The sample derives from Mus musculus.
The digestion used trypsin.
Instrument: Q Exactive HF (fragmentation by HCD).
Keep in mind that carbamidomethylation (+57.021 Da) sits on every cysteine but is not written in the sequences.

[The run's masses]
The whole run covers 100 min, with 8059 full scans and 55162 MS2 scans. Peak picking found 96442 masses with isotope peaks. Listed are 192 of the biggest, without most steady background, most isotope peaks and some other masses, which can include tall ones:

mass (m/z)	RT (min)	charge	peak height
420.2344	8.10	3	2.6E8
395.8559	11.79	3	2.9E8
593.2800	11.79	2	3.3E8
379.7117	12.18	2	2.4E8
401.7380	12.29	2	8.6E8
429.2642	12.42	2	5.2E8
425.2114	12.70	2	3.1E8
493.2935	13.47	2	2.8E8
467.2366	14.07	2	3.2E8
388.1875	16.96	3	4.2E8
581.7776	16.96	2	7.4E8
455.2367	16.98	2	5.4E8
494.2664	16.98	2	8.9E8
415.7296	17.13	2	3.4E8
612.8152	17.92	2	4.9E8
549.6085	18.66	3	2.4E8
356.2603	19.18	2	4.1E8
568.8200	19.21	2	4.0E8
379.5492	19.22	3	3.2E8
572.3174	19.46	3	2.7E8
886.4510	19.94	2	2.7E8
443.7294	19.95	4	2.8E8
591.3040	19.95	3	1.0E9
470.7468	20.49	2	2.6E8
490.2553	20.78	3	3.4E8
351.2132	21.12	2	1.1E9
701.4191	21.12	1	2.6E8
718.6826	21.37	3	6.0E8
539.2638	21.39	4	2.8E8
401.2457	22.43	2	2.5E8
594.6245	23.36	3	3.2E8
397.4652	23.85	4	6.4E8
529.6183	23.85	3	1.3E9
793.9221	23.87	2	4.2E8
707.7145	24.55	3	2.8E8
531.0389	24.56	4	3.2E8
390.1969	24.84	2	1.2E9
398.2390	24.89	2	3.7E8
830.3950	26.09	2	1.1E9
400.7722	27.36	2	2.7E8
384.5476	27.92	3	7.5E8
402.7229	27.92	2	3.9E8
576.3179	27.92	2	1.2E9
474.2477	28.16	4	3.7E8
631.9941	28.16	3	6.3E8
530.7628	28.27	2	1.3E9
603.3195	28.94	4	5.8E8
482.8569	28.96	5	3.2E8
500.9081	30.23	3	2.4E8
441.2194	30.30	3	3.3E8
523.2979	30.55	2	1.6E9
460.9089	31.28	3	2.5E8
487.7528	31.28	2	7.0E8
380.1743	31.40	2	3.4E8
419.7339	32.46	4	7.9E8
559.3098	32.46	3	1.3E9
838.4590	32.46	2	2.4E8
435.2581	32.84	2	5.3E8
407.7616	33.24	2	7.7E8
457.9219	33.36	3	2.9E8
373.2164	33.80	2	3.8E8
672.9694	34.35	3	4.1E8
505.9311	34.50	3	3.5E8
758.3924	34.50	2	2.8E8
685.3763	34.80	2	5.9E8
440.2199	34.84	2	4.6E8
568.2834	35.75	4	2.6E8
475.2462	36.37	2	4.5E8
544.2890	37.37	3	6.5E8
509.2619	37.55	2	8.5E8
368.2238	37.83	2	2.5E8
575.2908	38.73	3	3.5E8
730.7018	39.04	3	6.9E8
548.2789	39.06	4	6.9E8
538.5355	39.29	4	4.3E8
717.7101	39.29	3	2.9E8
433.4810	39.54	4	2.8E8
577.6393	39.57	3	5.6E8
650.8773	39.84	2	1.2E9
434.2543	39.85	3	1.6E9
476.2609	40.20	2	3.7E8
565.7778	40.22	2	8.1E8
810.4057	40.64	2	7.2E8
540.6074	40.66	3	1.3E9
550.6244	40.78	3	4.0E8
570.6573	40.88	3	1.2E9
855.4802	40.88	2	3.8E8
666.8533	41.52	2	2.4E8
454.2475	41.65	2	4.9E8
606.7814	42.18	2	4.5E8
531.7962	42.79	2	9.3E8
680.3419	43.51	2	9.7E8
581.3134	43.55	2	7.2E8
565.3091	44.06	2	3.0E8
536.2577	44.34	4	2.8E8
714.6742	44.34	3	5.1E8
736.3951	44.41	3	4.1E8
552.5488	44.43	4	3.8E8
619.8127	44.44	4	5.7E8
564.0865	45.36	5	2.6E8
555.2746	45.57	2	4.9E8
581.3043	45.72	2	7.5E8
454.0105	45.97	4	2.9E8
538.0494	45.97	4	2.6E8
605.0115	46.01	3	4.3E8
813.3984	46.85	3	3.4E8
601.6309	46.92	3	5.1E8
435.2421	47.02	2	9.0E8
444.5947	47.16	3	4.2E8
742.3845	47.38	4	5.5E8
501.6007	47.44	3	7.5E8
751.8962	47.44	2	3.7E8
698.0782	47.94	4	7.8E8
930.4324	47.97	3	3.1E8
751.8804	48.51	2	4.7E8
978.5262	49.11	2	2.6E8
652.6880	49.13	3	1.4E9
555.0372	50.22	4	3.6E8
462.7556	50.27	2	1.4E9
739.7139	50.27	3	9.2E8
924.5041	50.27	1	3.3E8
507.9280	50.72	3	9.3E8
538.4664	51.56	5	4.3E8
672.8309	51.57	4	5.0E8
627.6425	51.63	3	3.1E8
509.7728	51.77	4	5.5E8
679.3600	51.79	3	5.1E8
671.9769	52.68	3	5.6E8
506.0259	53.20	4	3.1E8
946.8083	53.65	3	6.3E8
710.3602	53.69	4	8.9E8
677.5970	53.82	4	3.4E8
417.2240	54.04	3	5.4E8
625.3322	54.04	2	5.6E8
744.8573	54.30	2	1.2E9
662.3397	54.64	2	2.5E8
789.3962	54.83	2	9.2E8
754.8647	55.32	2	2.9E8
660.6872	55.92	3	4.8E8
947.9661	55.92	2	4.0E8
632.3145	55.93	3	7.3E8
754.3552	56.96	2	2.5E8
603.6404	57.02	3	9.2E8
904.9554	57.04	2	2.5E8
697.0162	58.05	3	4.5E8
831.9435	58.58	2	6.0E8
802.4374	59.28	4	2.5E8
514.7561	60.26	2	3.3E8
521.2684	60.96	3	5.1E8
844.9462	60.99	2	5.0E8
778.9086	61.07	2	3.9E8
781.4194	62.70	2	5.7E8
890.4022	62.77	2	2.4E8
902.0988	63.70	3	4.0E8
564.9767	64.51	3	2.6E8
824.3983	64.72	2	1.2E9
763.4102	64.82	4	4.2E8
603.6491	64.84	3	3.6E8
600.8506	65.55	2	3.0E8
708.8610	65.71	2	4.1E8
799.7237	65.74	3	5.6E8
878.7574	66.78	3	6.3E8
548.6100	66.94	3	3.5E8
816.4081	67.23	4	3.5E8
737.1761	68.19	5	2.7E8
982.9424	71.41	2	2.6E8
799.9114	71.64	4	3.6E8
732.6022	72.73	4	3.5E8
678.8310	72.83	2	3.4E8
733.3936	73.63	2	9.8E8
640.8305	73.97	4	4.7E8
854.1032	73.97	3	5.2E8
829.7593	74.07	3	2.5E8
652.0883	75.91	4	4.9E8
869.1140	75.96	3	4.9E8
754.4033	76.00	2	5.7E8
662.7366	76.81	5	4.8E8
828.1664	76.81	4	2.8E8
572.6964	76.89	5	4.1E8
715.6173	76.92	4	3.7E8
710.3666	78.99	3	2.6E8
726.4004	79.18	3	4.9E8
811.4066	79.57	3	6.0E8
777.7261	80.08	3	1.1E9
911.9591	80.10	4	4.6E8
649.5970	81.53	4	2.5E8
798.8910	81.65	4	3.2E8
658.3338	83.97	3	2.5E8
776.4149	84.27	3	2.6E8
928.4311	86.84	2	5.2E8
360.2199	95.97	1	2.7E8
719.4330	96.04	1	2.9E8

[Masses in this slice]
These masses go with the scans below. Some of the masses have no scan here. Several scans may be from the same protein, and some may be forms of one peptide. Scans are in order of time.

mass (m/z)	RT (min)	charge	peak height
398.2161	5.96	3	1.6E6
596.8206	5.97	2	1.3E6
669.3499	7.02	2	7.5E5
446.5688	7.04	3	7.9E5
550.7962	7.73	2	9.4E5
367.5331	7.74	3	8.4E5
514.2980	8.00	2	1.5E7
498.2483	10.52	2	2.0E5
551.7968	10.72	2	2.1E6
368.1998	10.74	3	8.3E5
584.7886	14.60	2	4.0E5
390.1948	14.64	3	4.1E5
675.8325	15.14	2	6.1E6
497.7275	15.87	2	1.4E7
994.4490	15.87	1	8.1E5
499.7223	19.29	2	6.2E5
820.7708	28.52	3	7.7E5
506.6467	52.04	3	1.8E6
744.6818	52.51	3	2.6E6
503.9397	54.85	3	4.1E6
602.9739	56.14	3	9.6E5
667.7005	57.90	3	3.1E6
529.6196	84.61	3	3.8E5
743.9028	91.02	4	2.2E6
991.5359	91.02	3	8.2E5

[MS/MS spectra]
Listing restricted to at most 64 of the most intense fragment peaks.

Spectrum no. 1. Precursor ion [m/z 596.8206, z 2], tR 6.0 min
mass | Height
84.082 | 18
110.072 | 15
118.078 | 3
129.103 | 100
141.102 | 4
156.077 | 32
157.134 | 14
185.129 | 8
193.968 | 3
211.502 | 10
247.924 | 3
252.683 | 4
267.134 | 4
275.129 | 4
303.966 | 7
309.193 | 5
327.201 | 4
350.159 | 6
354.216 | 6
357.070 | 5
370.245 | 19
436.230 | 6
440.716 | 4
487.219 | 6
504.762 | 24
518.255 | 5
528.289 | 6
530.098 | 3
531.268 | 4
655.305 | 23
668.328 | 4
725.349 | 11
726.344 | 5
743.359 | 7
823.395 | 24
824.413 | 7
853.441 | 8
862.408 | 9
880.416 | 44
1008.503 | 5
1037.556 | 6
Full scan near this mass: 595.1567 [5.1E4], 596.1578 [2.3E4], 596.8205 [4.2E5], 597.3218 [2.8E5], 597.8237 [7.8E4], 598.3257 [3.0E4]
Match: ALKGPAPAHGHH [confident]
Protein: ATP synthase F(0) complex subunit j, mitochondrial (Atp5mj, P56379)
Peak labels:
y9: 880.42
y1: 156.08
y10++: 504.76
y8: 823.40
y6: 655.31
b4: 370.25
imm. K-NH3: 84.08
imm. H: 110.07
a2: 157.13
b2: 185.13
b11: 1037.56
y4: 487.22
int(KGPA): 354.22
y3: 350.16
y10: 1008.50
y7: 726.34
b7-H2O++: 309.19
y9++: 440.72
int(PAPAHG): 531.27

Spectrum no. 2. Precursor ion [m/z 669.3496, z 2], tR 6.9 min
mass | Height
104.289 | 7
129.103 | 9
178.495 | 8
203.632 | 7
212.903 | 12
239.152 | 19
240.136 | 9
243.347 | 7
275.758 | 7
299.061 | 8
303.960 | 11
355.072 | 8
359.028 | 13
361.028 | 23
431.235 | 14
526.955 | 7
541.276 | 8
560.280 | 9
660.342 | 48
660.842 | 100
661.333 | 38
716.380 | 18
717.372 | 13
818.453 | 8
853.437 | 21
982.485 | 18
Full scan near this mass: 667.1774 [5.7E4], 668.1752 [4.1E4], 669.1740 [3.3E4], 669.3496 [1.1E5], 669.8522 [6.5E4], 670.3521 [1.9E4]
Match: QKVEHGVEGAQR [confident]
Protein: Junctophilin-2 (Jph2, Q9ET78)
Peak labels:
parent-NH3++: 660.84
parent-H2O++: 660.34
b6-H2O: 661.33
y8: 853.44
b2-H2O: 239.15
y9: 982.49
y7: 716.38
y4: 431.24
b2-NH3: 240.14
y5: 560.28
y10++: 541.28

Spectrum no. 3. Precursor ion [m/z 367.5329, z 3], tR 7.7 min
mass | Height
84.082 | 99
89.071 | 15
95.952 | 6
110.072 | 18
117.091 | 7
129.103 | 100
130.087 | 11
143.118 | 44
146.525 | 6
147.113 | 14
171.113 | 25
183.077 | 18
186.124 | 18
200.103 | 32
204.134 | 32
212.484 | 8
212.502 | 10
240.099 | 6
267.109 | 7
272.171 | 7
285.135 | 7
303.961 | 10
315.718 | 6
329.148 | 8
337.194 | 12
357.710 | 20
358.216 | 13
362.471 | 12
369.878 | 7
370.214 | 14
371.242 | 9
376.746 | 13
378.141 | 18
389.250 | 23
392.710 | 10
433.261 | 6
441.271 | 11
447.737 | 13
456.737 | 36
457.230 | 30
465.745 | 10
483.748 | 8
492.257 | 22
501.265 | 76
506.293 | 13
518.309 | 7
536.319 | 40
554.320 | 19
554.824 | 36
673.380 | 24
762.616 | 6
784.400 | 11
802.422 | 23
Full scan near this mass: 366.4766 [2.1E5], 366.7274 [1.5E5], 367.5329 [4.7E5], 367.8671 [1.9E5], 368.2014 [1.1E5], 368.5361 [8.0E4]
Match: VAQEHFGKGK [confident]
Protein: Serotransferrin (Tf, Q921I1)
Peak labels:
y1-H2O: 129.10
imm. K-NH3: 84.08
y9++: 501.27
a2: 143.12
y5: 536.32
y8-H2O++: 456.74
int(AQ): 200.10
y2: 204.13
y8-NH3++: 457.23
b2: 171.11
y6: 673.38
y7: 802.42
y4: 389.25
y9-H2O++: 492.26
imm. H: 110.07
y2-H2O: 186.12
y1: 147.11
y6++: 337.19
y1-NH3: 130.09
y8++: 465.75
y7-H2O++: 392.71
y4-H2O: 371.24
int(AQE): 329.15
int(HF): 285.14
int(EH): 267.11

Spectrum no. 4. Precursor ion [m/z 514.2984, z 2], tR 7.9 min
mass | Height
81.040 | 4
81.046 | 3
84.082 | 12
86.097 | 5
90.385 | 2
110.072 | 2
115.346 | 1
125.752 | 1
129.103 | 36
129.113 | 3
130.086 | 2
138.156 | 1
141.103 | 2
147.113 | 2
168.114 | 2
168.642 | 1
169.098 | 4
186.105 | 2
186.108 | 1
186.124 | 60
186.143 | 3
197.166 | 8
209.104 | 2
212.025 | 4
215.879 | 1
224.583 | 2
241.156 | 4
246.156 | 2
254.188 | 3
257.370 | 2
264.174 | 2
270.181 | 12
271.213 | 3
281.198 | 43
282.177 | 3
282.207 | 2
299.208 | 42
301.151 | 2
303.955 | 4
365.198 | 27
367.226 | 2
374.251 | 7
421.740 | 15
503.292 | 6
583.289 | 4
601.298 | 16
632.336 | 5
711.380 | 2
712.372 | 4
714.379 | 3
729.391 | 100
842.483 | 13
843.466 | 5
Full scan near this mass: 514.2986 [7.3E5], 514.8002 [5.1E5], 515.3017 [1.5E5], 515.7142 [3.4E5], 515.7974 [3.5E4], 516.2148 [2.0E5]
Match: GKLPEEARK [confident]
Protein: Glucose-6-phosphate isomerase (Gpi, P06745)
Peak labels:
y6: 729.39
b2: 186.12
b3-H2O: 281.20
b3: 299.21
y1-H2O: 129.10
y6++: 365.20
y7++: 421.74
imm. K-NH3: 84.08
y3: 374.25
y4: 503.29
y5: 632.34
imm. L/I: 86.10
b2-NH3: 169.10
a3: 271.21
imm. R: 129.11
y1-NH3: 130.09
y1: 147.11
b2-H2O: 168.11
y6-H2O: 711.38

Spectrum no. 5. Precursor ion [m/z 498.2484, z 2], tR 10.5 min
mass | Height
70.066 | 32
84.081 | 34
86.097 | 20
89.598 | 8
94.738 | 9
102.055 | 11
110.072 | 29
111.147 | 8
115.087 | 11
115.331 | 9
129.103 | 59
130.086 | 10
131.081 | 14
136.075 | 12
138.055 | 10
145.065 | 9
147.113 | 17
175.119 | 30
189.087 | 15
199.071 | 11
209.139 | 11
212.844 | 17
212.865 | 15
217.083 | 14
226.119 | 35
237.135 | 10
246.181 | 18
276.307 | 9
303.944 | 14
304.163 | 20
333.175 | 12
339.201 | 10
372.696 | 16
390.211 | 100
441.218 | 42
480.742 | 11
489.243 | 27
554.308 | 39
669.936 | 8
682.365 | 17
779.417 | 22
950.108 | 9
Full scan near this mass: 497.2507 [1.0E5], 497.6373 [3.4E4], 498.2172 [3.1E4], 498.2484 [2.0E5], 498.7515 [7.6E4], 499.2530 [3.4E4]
Match: ESPQLHER [confident]
Protein: Junctophilin-2 (Jph2, Q9ET78)
Peak labels:
y6++: 390.21
y3: 441.22
y4: 554.31
int(PQ): 226.12
imm. P: 70.07
y1: 175.12
imm. H: 110.07
parent-H2O++: 489.24
y6: 779.42
imm. L/I: 86.10
y2: 304.16
y5: 682.37
a2: 189.09
b2: 217.08
y5-NH3++: 333.18
b2-H2O: 199.07
a1: 102.06
int(PQL): 339.20

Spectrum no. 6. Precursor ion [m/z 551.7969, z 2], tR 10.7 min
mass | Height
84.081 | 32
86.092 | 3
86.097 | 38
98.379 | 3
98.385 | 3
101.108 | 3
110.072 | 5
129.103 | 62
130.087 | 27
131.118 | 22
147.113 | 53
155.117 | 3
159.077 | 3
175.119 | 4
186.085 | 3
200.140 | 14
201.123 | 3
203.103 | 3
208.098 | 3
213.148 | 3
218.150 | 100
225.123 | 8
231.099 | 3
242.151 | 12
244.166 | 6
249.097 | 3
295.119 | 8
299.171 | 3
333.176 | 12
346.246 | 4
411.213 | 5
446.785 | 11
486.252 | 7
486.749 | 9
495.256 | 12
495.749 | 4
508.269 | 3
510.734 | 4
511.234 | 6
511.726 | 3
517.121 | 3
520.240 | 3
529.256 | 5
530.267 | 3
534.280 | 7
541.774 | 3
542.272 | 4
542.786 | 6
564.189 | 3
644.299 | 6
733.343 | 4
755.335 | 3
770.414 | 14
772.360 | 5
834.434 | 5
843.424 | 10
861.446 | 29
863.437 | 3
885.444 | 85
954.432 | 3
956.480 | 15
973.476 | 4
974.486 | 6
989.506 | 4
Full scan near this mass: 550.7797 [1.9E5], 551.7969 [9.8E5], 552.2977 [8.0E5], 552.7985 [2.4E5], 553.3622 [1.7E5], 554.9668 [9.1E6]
Match: LQGTRVDDAK [confident]
Protein: Succinate--CoA ligase [ADP-forming] subunit beta, mitochondrial (Sucla2, Q9Z2I9)
Peak labels:
y2: 218.15
b8: 885.44
y1-H2O: 129.10
y1: 147.11
imm. L/I: 86.10
imm. K-NH3: 84.08
y8: 861.45
y1-NH3: 130.09
b9: 956.48
b7: 770.41
y2-H2O: 200.14
b2: 242.15
y3: 333.18
y9++: 495.26
y8-H2O: 843.42
y9-NH3++: 486.75
b2-NH3: 225.12
y9-H2O++: 486.25
parent-H2O++: 542.79
y5-H2O: 529.26
y9: 989.51
y2-NH3: 201.12
b3: 299.17
int(GT): 159.08
imm. K: 101.11

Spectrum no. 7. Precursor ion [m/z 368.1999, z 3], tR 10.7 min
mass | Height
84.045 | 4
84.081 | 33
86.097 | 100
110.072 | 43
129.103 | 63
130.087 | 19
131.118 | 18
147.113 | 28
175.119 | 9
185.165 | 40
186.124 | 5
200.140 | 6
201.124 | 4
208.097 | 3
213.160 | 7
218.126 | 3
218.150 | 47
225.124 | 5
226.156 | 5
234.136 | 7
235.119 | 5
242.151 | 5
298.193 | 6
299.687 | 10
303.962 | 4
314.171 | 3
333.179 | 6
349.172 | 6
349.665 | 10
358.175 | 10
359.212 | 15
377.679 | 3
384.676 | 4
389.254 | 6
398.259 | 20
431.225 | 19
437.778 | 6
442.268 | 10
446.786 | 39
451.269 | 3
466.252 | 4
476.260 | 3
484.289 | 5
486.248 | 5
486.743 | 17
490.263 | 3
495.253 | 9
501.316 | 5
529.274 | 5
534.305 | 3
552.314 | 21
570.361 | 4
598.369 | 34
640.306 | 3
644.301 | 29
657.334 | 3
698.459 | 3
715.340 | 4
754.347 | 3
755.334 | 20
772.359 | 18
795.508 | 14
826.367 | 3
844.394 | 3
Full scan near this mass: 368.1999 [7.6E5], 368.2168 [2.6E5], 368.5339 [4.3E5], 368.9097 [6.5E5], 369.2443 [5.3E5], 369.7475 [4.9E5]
The same neutral mass as scan 6, in a different charge state and at about the same time. The peaks in common include that scan's b2, y1, y2, y3 and y9++.
Match: LQGTRVDDAK [confident]
Protein: Succinate--CoA ligase [ADP-forming] subunit beta, mitochondrial (Sucla2, Q9Z2I9)
Peak labels:
imm. L/I: 86.10
y1-H2O: 129.10
y2: 218.15
imm. K-NH3: 84.08
y1: 147.11
y8++: 431.23
y1-NH3: 130.09
y9-NH3++: 486.74
y9++: 495.25
y3: 333.18
y2-H2O: 200.14
b2-NH3: 225.12
y9-H2O++: 486.25
b2: 242.15
imm. Q-NH3: 84.05
y2-NH3: 201.12
Probably co-isolated: VIPPKKPPTK (3+), giving b2 213.16, y4 442.27, y5 570.36, y6 698.46, y7 795.51

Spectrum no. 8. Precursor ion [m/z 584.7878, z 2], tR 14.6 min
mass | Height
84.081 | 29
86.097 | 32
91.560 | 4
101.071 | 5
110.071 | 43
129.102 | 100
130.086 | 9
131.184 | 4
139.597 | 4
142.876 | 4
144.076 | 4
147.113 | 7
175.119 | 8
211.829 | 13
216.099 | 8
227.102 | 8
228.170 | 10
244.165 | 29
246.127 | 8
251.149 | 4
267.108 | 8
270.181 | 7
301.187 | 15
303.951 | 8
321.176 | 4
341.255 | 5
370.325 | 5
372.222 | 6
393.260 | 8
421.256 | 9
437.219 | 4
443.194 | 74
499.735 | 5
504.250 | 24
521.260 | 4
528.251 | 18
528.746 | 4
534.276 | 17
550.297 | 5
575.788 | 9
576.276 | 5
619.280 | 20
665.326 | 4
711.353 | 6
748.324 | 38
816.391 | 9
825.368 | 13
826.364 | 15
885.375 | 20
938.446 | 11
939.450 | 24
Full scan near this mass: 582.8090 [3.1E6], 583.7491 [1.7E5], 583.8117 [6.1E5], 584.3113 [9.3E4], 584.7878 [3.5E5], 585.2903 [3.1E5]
Match: LGIHEDSQNR [confident]
Protein: Heat shock protein HSP 90-alpha (Hsp90aa1, P07901)
Peak labels:
y7++: 443.19
imm. H: 110.07
y6: 748.32
imm. L/I: 86.10
y4: 504.25
y7: 885.38
y5: 619.28
y9++: 528.25
b4: 421.26
parent-H2O++: 575.79
int(SQ): 216.10
int(HE): 267.11
y1: 175.12
a4: 393.26
y8++: 499.74
imm. Q: 101.07
b5: 550.30
parent-NH3++: 576.28
int(IH): 251.15
b6: 665.33

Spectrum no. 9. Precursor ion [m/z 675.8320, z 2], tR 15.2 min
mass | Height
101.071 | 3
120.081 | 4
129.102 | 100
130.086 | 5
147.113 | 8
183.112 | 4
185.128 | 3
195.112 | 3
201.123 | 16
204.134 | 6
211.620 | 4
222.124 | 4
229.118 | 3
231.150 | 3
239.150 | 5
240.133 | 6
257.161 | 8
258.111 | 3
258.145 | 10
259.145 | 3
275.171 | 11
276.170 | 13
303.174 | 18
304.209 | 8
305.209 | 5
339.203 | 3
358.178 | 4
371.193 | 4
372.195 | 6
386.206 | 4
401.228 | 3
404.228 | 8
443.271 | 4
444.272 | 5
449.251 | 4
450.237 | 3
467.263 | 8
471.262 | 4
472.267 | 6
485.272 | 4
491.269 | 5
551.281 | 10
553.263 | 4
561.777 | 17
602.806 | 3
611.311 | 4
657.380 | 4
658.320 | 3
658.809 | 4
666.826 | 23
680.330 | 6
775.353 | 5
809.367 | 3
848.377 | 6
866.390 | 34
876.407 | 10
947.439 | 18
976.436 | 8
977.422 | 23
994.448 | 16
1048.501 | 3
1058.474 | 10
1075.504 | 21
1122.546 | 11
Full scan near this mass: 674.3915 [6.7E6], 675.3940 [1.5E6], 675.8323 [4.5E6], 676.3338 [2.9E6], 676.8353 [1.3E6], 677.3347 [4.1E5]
Match: EVKQGEEFEQK [confident]
Protein: Adenylate kinase isoenzyme 1 (Ak1, Q9R0Y5)
Peak labels:
y1-H2O: 129.10
y7: 866.39
parent-H2O++: 666.83
y8-NH3: 977.42
b8: 947.44
y9++: 561.78
a2: 201.12
y8: 994.45
y9: 1122.55
y2: 275.17
b9-H2O: 1058.47
y4: 551.28
y2-NH3: 258.15
y2-H2O: 257.16
b4-H2O: 467.26
y1: 147.11
y8-H2O: 976.44
y5: 680.33
y7-H2O: 848.38
y1-NH3: 130.09
y9-NH3++: 553.26
y3-H2O: 386.21
y10++: 611.31
b4: 485.27
imm. F: 120.08
b3-H2O: 339.20
imm. Q: 101.07
y6: 809.37
int(EQ): 258.11
b2: 229.12
Probably co-isolated: FKQATVEEDQR (2+), giving b2 276.17, b3 404.23, y6 775.35, y7 876.41, b9 1048.50, y9 1075.50

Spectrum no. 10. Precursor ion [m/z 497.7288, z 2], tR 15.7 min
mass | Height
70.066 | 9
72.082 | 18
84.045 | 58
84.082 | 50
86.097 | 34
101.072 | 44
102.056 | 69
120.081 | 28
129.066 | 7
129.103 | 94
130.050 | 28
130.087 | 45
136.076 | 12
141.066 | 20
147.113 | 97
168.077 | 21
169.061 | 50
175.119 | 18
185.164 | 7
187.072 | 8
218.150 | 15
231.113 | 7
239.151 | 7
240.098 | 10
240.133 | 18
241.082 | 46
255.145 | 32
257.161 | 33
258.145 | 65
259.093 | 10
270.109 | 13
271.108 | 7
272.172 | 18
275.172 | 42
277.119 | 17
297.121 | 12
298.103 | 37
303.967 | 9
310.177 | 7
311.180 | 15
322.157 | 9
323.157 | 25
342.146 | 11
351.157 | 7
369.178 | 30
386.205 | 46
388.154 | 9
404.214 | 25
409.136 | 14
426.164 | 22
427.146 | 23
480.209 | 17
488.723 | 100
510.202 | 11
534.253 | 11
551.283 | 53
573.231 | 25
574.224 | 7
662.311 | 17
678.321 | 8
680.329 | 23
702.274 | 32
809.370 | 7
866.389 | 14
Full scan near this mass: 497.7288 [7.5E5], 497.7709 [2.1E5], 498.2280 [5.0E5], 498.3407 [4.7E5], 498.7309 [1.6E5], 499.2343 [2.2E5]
Compared with scan 9, this peptide measures about 356.21 Da lighter. Recurring here: scan 9's y1, y2, y4, y5, y6 and y7.
Match: QGEEFEQK [confident]
Protein: Adenylate kinase isoenzyme 1 (Ak1, Q9R0Y5)
Peak labels:
parent-H2O++: 488.72
y1: 147.11
y1-H2O: 129.10
imm. E: 102.06
y2-NH3: 258.15
imm. E-H2O: 84.05
y4: 551.28
imm. K-NH3: 84.08
b2-NH3: 169.06
y3-H2O: 386.21
int(EE-H2O): 241.08
y1-NH3: 130.09
a1: 101.07
y2: 275.17
b3-NH3: 298.10
y2-H2O: 257.16
b6-H2O: 702.27
imm. F: 120.08
b5-H2O: 573.23
y3: 404.21
y5: 680.33
b4-NH3: 427.15
b4-H2O: 426.16
b2-H2O: 168.08
int(EF): 277.12
y5-H2O: 662.31
y7: 866.39
b3-H2O: 297.12
y4-NH3: 534.25
int(EE): 259.09
int(GE): 187.07
y6: 809.37

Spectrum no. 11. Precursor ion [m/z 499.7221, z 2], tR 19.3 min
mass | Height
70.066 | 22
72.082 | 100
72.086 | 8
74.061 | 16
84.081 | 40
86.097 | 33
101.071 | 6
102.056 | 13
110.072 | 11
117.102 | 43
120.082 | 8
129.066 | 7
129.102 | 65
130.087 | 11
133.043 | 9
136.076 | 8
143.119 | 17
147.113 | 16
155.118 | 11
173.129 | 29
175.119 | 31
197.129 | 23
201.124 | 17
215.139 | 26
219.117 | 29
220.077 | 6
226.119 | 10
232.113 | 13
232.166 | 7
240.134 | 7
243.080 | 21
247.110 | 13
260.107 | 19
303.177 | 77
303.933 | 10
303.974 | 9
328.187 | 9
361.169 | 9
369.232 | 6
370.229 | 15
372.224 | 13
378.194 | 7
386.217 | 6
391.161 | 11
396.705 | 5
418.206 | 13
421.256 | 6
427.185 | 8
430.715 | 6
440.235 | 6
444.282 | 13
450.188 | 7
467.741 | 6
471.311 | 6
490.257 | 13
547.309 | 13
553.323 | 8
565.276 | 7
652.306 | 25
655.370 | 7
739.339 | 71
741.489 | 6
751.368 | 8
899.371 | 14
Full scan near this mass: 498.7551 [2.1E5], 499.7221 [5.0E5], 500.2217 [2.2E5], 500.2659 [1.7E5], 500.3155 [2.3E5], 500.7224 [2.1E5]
Match: VCSSFDQR [confident]
Protein: Protein phosphatase 1 regulatory subunit 3A (Ppp1r3a, Q99MR9)
Peak labels:
imm. V: 72.08
y2: 303.18
y6: 739.34
y1: 175.12
y5: 652.31
b2: 260.11
y7: 899.37
a2: 232.11
y3: 418.21
int(FDQ): 391.16
imm. C(cam): 133.04
y6-H2O++: 361.17
imm. F: 120.08
y4: 565.28
y7++: 450.19
imm. Q: 101.07

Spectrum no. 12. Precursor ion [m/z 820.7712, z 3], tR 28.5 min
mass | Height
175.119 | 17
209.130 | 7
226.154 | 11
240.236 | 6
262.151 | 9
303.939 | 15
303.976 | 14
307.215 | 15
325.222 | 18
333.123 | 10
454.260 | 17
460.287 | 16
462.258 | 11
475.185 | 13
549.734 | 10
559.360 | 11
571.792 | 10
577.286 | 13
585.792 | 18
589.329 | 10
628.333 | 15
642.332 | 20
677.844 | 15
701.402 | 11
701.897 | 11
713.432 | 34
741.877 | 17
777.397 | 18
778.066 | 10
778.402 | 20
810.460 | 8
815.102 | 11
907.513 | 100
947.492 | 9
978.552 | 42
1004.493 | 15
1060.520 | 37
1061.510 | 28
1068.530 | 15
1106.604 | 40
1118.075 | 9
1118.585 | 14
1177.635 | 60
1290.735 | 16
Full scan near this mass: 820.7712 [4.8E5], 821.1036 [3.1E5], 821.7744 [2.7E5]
Match: KPVKDFASCHLAQAPNHVVVSR [confident]
Protein: Serotransferrin (Tf, Q921I1)
Peak labels:
y8: 907.51
y11: 1177.64
y9: 978.55
y10: 1106.60
b11++: 642.33
y21+++ 13C: 778.40
b10++: 585.79
b3: 325.22
b14++: 777.40
y8++: 454.26
b13++: 741.88
y1: 175.12
y12: 1290.74
y4: 460.29
b3-H2O: 307.22
b12++: 677.84
y19++: 1068.53
y18++: 1004.49
y20++ 13C: 1118.59
b10-NH3++: 577.29
parent-NH3+++: 815.10
b2: 226.15
y5: 559.36
y11++: 589.33
y21+++: 778.07
y2: 262.15
y20++: 1118.08
y7: 810.46
b2-NH3: 209.13

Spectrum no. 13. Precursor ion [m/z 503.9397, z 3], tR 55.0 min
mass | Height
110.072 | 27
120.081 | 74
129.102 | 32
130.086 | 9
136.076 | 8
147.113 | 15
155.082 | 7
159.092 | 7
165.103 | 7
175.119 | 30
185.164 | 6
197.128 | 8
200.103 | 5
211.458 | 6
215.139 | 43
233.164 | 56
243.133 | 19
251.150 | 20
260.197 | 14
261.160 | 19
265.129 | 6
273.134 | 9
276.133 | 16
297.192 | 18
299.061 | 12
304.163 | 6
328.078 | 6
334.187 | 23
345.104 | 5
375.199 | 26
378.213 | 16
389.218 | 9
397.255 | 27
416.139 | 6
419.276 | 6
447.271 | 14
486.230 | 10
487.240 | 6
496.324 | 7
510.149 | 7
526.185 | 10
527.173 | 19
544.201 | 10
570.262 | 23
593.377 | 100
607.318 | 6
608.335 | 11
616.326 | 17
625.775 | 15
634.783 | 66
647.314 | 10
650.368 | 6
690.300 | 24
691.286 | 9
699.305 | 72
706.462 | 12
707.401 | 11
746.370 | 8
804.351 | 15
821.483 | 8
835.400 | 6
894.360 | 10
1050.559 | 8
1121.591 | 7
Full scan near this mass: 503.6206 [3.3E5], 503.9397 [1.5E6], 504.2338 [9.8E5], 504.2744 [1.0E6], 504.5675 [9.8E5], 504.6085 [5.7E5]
Match: LFQADNDLPVHLK [confident]
Protein: Cytochrome c oxidase subunit 7A1, mitochondrial (Cox7a1, P56392)
Peak labels:
y5: 593.38
imm. F: 120.08
a2: 233.16
y1-H2O: 129.10
imm. H: 110.07
y3: 397.26
int(PVH): 334.19
b2: 261.16
y5++: 297.19
y11-H2O++: 616.33
y1: 147.11
b7: 804.35
int(LPVH): 447.27
y2: 260.20
y6: 706.46
b3: 389.22
y1-NH3: 130.09
y7: 821.48
y9: 1050.56
y4: 496.32
y10: 1121.59
int(ADND): 416.14
int(DND): 345.10

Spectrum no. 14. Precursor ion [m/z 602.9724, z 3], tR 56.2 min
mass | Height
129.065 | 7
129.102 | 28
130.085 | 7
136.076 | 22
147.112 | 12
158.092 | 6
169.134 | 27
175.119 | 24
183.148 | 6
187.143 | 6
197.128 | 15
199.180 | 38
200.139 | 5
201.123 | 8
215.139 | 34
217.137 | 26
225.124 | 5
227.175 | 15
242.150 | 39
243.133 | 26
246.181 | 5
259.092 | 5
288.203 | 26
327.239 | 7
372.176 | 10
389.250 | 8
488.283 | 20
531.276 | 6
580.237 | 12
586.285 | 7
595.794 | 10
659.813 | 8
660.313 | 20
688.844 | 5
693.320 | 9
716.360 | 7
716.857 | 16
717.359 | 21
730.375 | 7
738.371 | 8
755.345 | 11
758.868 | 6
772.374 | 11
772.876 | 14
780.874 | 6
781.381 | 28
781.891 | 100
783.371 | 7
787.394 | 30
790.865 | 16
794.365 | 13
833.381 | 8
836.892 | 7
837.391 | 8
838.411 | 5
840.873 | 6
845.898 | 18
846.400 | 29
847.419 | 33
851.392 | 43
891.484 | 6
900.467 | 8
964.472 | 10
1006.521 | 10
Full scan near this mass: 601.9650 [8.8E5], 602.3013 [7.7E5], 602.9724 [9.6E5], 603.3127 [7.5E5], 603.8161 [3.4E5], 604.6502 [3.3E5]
Match: ILACDDLDEAAKM(ox)VVK [probable]
Protein: Succinate--CoA ligase [ADP-forming] subunit beta, mitochondrial (Sucla2, Q9Z2I9)
Peak labels:
a2: 199.18
y1-H2O: 129.10
y14++: 790.87
b2: 227.18
y1: 147.11
y13++: 755.35
y9: 1006.52
y3-H2O: 327.24
b7-H2O: 783.37
y1-NH3: 130.09
y14-CH4SO++: 758.87
y2: 246.18
Probably co-isolated: AGLLGTLEEM(ox)R (2+), giving b2 129.07, y1 175.12, b3 242.15, y4 580.24, y5 693.32, y6 794.37, y7 851.39, y8 964.47

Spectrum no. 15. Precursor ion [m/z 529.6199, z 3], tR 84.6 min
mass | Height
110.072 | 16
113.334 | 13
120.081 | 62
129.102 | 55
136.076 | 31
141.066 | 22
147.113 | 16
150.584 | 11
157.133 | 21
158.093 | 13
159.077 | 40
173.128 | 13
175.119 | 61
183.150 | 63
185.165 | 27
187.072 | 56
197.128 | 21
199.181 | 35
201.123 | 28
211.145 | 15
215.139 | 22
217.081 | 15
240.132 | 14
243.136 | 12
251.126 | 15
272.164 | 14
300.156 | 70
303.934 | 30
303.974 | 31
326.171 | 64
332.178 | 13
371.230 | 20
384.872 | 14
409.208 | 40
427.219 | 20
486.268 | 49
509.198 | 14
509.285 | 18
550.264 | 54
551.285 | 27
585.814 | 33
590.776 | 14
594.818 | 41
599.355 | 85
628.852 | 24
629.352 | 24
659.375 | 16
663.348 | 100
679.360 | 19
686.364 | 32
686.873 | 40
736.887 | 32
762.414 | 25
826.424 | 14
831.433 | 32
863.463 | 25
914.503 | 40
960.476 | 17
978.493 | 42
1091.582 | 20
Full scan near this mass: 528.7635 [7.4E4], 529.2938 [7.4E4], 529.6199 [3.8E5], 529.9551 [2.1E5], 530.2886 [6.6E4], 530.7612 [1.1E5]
Match: GELVPLDTVLDM(ox)LR [confident]
Protein: Adenylate kinase isoenzyme 1 (Ak1, Q9R0Y5)
Peak labels:
y5: 663.35
b3: 300.16
int(PLD): 326.17
y1: 175.12
b2: 187.07
y4: 550.26
y4-CH4SO: 486.27
y8: 978.49
y10++: 594.82
a2: 159.08
y10-H2O++: 585.81
y6: 762.41
y7: 863.46
int(PLDT): 427.22
y9: 1091.58
y8-H2O: 960.48
a3: 272.16
y1-NH3: 158.09
y5++: 332.18

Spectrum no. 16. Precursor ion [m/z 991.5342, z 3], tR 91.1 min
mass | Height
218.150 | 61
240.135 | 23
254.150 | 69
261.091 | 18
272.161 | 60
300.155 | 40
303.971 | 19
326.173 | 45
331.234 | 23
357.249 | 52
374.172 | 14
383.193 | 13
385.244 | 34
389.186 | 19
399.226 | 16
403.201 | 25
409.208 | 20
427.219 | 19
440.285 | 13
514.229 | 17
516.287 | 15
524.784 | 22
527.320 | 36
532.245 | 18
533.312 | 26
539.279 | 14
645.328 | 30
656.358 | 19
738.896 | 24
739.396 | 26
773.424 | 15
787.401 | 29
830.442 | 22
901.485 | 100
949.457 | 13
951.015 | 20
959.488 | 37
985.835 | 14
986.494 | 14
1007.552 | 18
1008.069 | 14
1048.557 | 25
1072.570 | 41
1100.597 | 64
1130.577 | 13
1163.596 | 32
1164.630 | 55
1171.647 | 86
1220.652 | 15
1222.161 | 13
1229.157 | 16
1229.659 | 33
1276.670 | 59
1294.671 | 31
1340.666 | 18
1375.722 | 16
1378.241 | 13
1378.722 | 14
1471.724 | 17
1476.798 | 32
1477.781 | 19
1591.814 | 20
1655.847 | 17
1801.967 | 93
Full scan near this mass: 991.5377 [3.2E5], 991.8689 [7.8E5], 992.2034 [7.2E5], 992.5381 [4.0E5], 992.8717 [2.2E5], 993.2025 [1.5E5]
Match: LSAIMEKGELVPLDTVLDMLRDAMLAK [confident]
Protein: Adenylate kinase isoenzyme 1 (Ak1, Q9R0Y5)
Peak labels:
y16++: 901.49
y16: 1801.97
b11: 1171.65
b3-H2O: 254.15
y20++: 1100.60
y2: 218.15
b3: 272.16
y11: 1276.67
y21++: 1164.63
a4: 357.25
int(PLD): 326.17
b10: 1072.57
int(GEL): 300.16
b9: 959.49
b4: 385.24
y22++ 13C: 1229.66
y13: 1476.80
y10: 1163.60
y23++: 1294.67
b6: 645.33
y7-NH3: 787.40
y13++ 13C: 739.40
y5: 533.31
y9: 1048.56
int(SAIM): 403.20
y13++: 738.90
y3: 331.23
y9++: 524.78
b8: 830.44
y17++: 951.02
y14: 1591.81
int(PLDT): 427.22
int(MEK): 389.19
int(ME): 261.09
y18++: 1007.55
y22++: 1229.16
int(GELV): 399.23
y12: 1375.72
b5: 516.29
b7: 773.42
b22++: 1220.65
int(IME): 374.17
b25++: 1378.24

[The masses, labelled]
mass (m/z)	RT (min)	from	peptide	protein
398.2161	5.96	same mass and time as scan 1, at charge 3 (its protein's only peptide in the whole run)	ALKGPAPAHGHH	Atp5mj (rests on one peptide)
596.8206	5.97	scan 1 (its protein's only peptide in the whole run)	ALKGPAPAHGHH	Atp5mj (rests on one peptide)
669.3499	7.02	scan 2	QKVEHGVEGAQR	Jph2
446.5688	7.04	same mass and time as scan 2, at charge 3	QKVEHGVEGAQR	Jph2
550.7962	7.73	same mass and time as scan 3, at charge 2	VAQEHFGKGK	Tf
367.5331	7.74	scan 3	VAQEHFGKGK	Tf
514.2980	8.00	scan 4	GKLPEEARK	Gpi
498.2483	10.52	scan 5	ESPQLHER	Jph2
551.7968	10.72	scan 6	LQGTRVDDAK	Sucla2
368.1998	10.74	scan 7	LQGTRVDDAK	Sucla2
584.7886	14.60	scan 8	LGIHEDSQNR	Hsp90aa1
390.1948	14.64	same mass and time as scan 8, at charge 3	LGIHEDSQNR	Hsp90aa1
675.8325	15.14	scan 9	EVKQGEEFEQK	Ak1
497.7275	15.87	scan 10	QGEEFEQK	Ak1
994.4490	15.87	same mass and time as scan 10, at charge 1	QGEEFEQK	Ak1
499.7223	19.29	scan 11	VCSSFDQR	Ppp1r3a
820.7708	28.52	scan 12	KPVKDFASCHLAQAPNHVVVSR	Tf
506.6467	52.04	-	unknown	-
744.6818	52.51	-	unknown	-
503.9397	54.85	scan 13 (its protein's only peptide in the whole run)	LFQADNDLPVHLK	Cox7a1 (rests on one peptide)
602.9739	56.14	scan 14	ILACDDLDEAAKM(ox)VVK	Sucla2
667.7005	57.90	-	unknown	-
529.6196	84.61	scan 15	GELVPLDTVLDM(ox)LR	Ak1
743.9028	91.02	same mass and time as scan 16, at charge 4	LSAIMEKGELVPLDTVLDMLRDAMLAK	Ak1
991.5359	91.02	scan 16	LSAIMEKGELVPLDTVLDMLRDAMLAK	Ak1

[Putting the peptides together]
- Scans 2 and 5: 2 peptides of Junctophilin-2 (Jph2, Q9ET78). These scans cover residues 358-369 and 461-468 of its 696 residues.
- Scans 3 and 12: 2 peptides of Serotransferrin (Tf, Q921I1). These scans cover residues 288-297 and 589-610 of its 697 residues.
- Scans 6, 7 and 14: 2 peptides of Succinate--CoA ligase [ADP-forming] subunit beta, mitochondrial (Sucla2, Q9Z2I9). These scans cover residues 408-417 and 427-442 of its 463 residues.
- Scans 9, 10, 15 and 16: 4 peptides of Adenylate kinase isoenzyme 1 (Ak1, Q9R0Y5). These scans cover residues 57-83 and 98-108 of its 194 residues.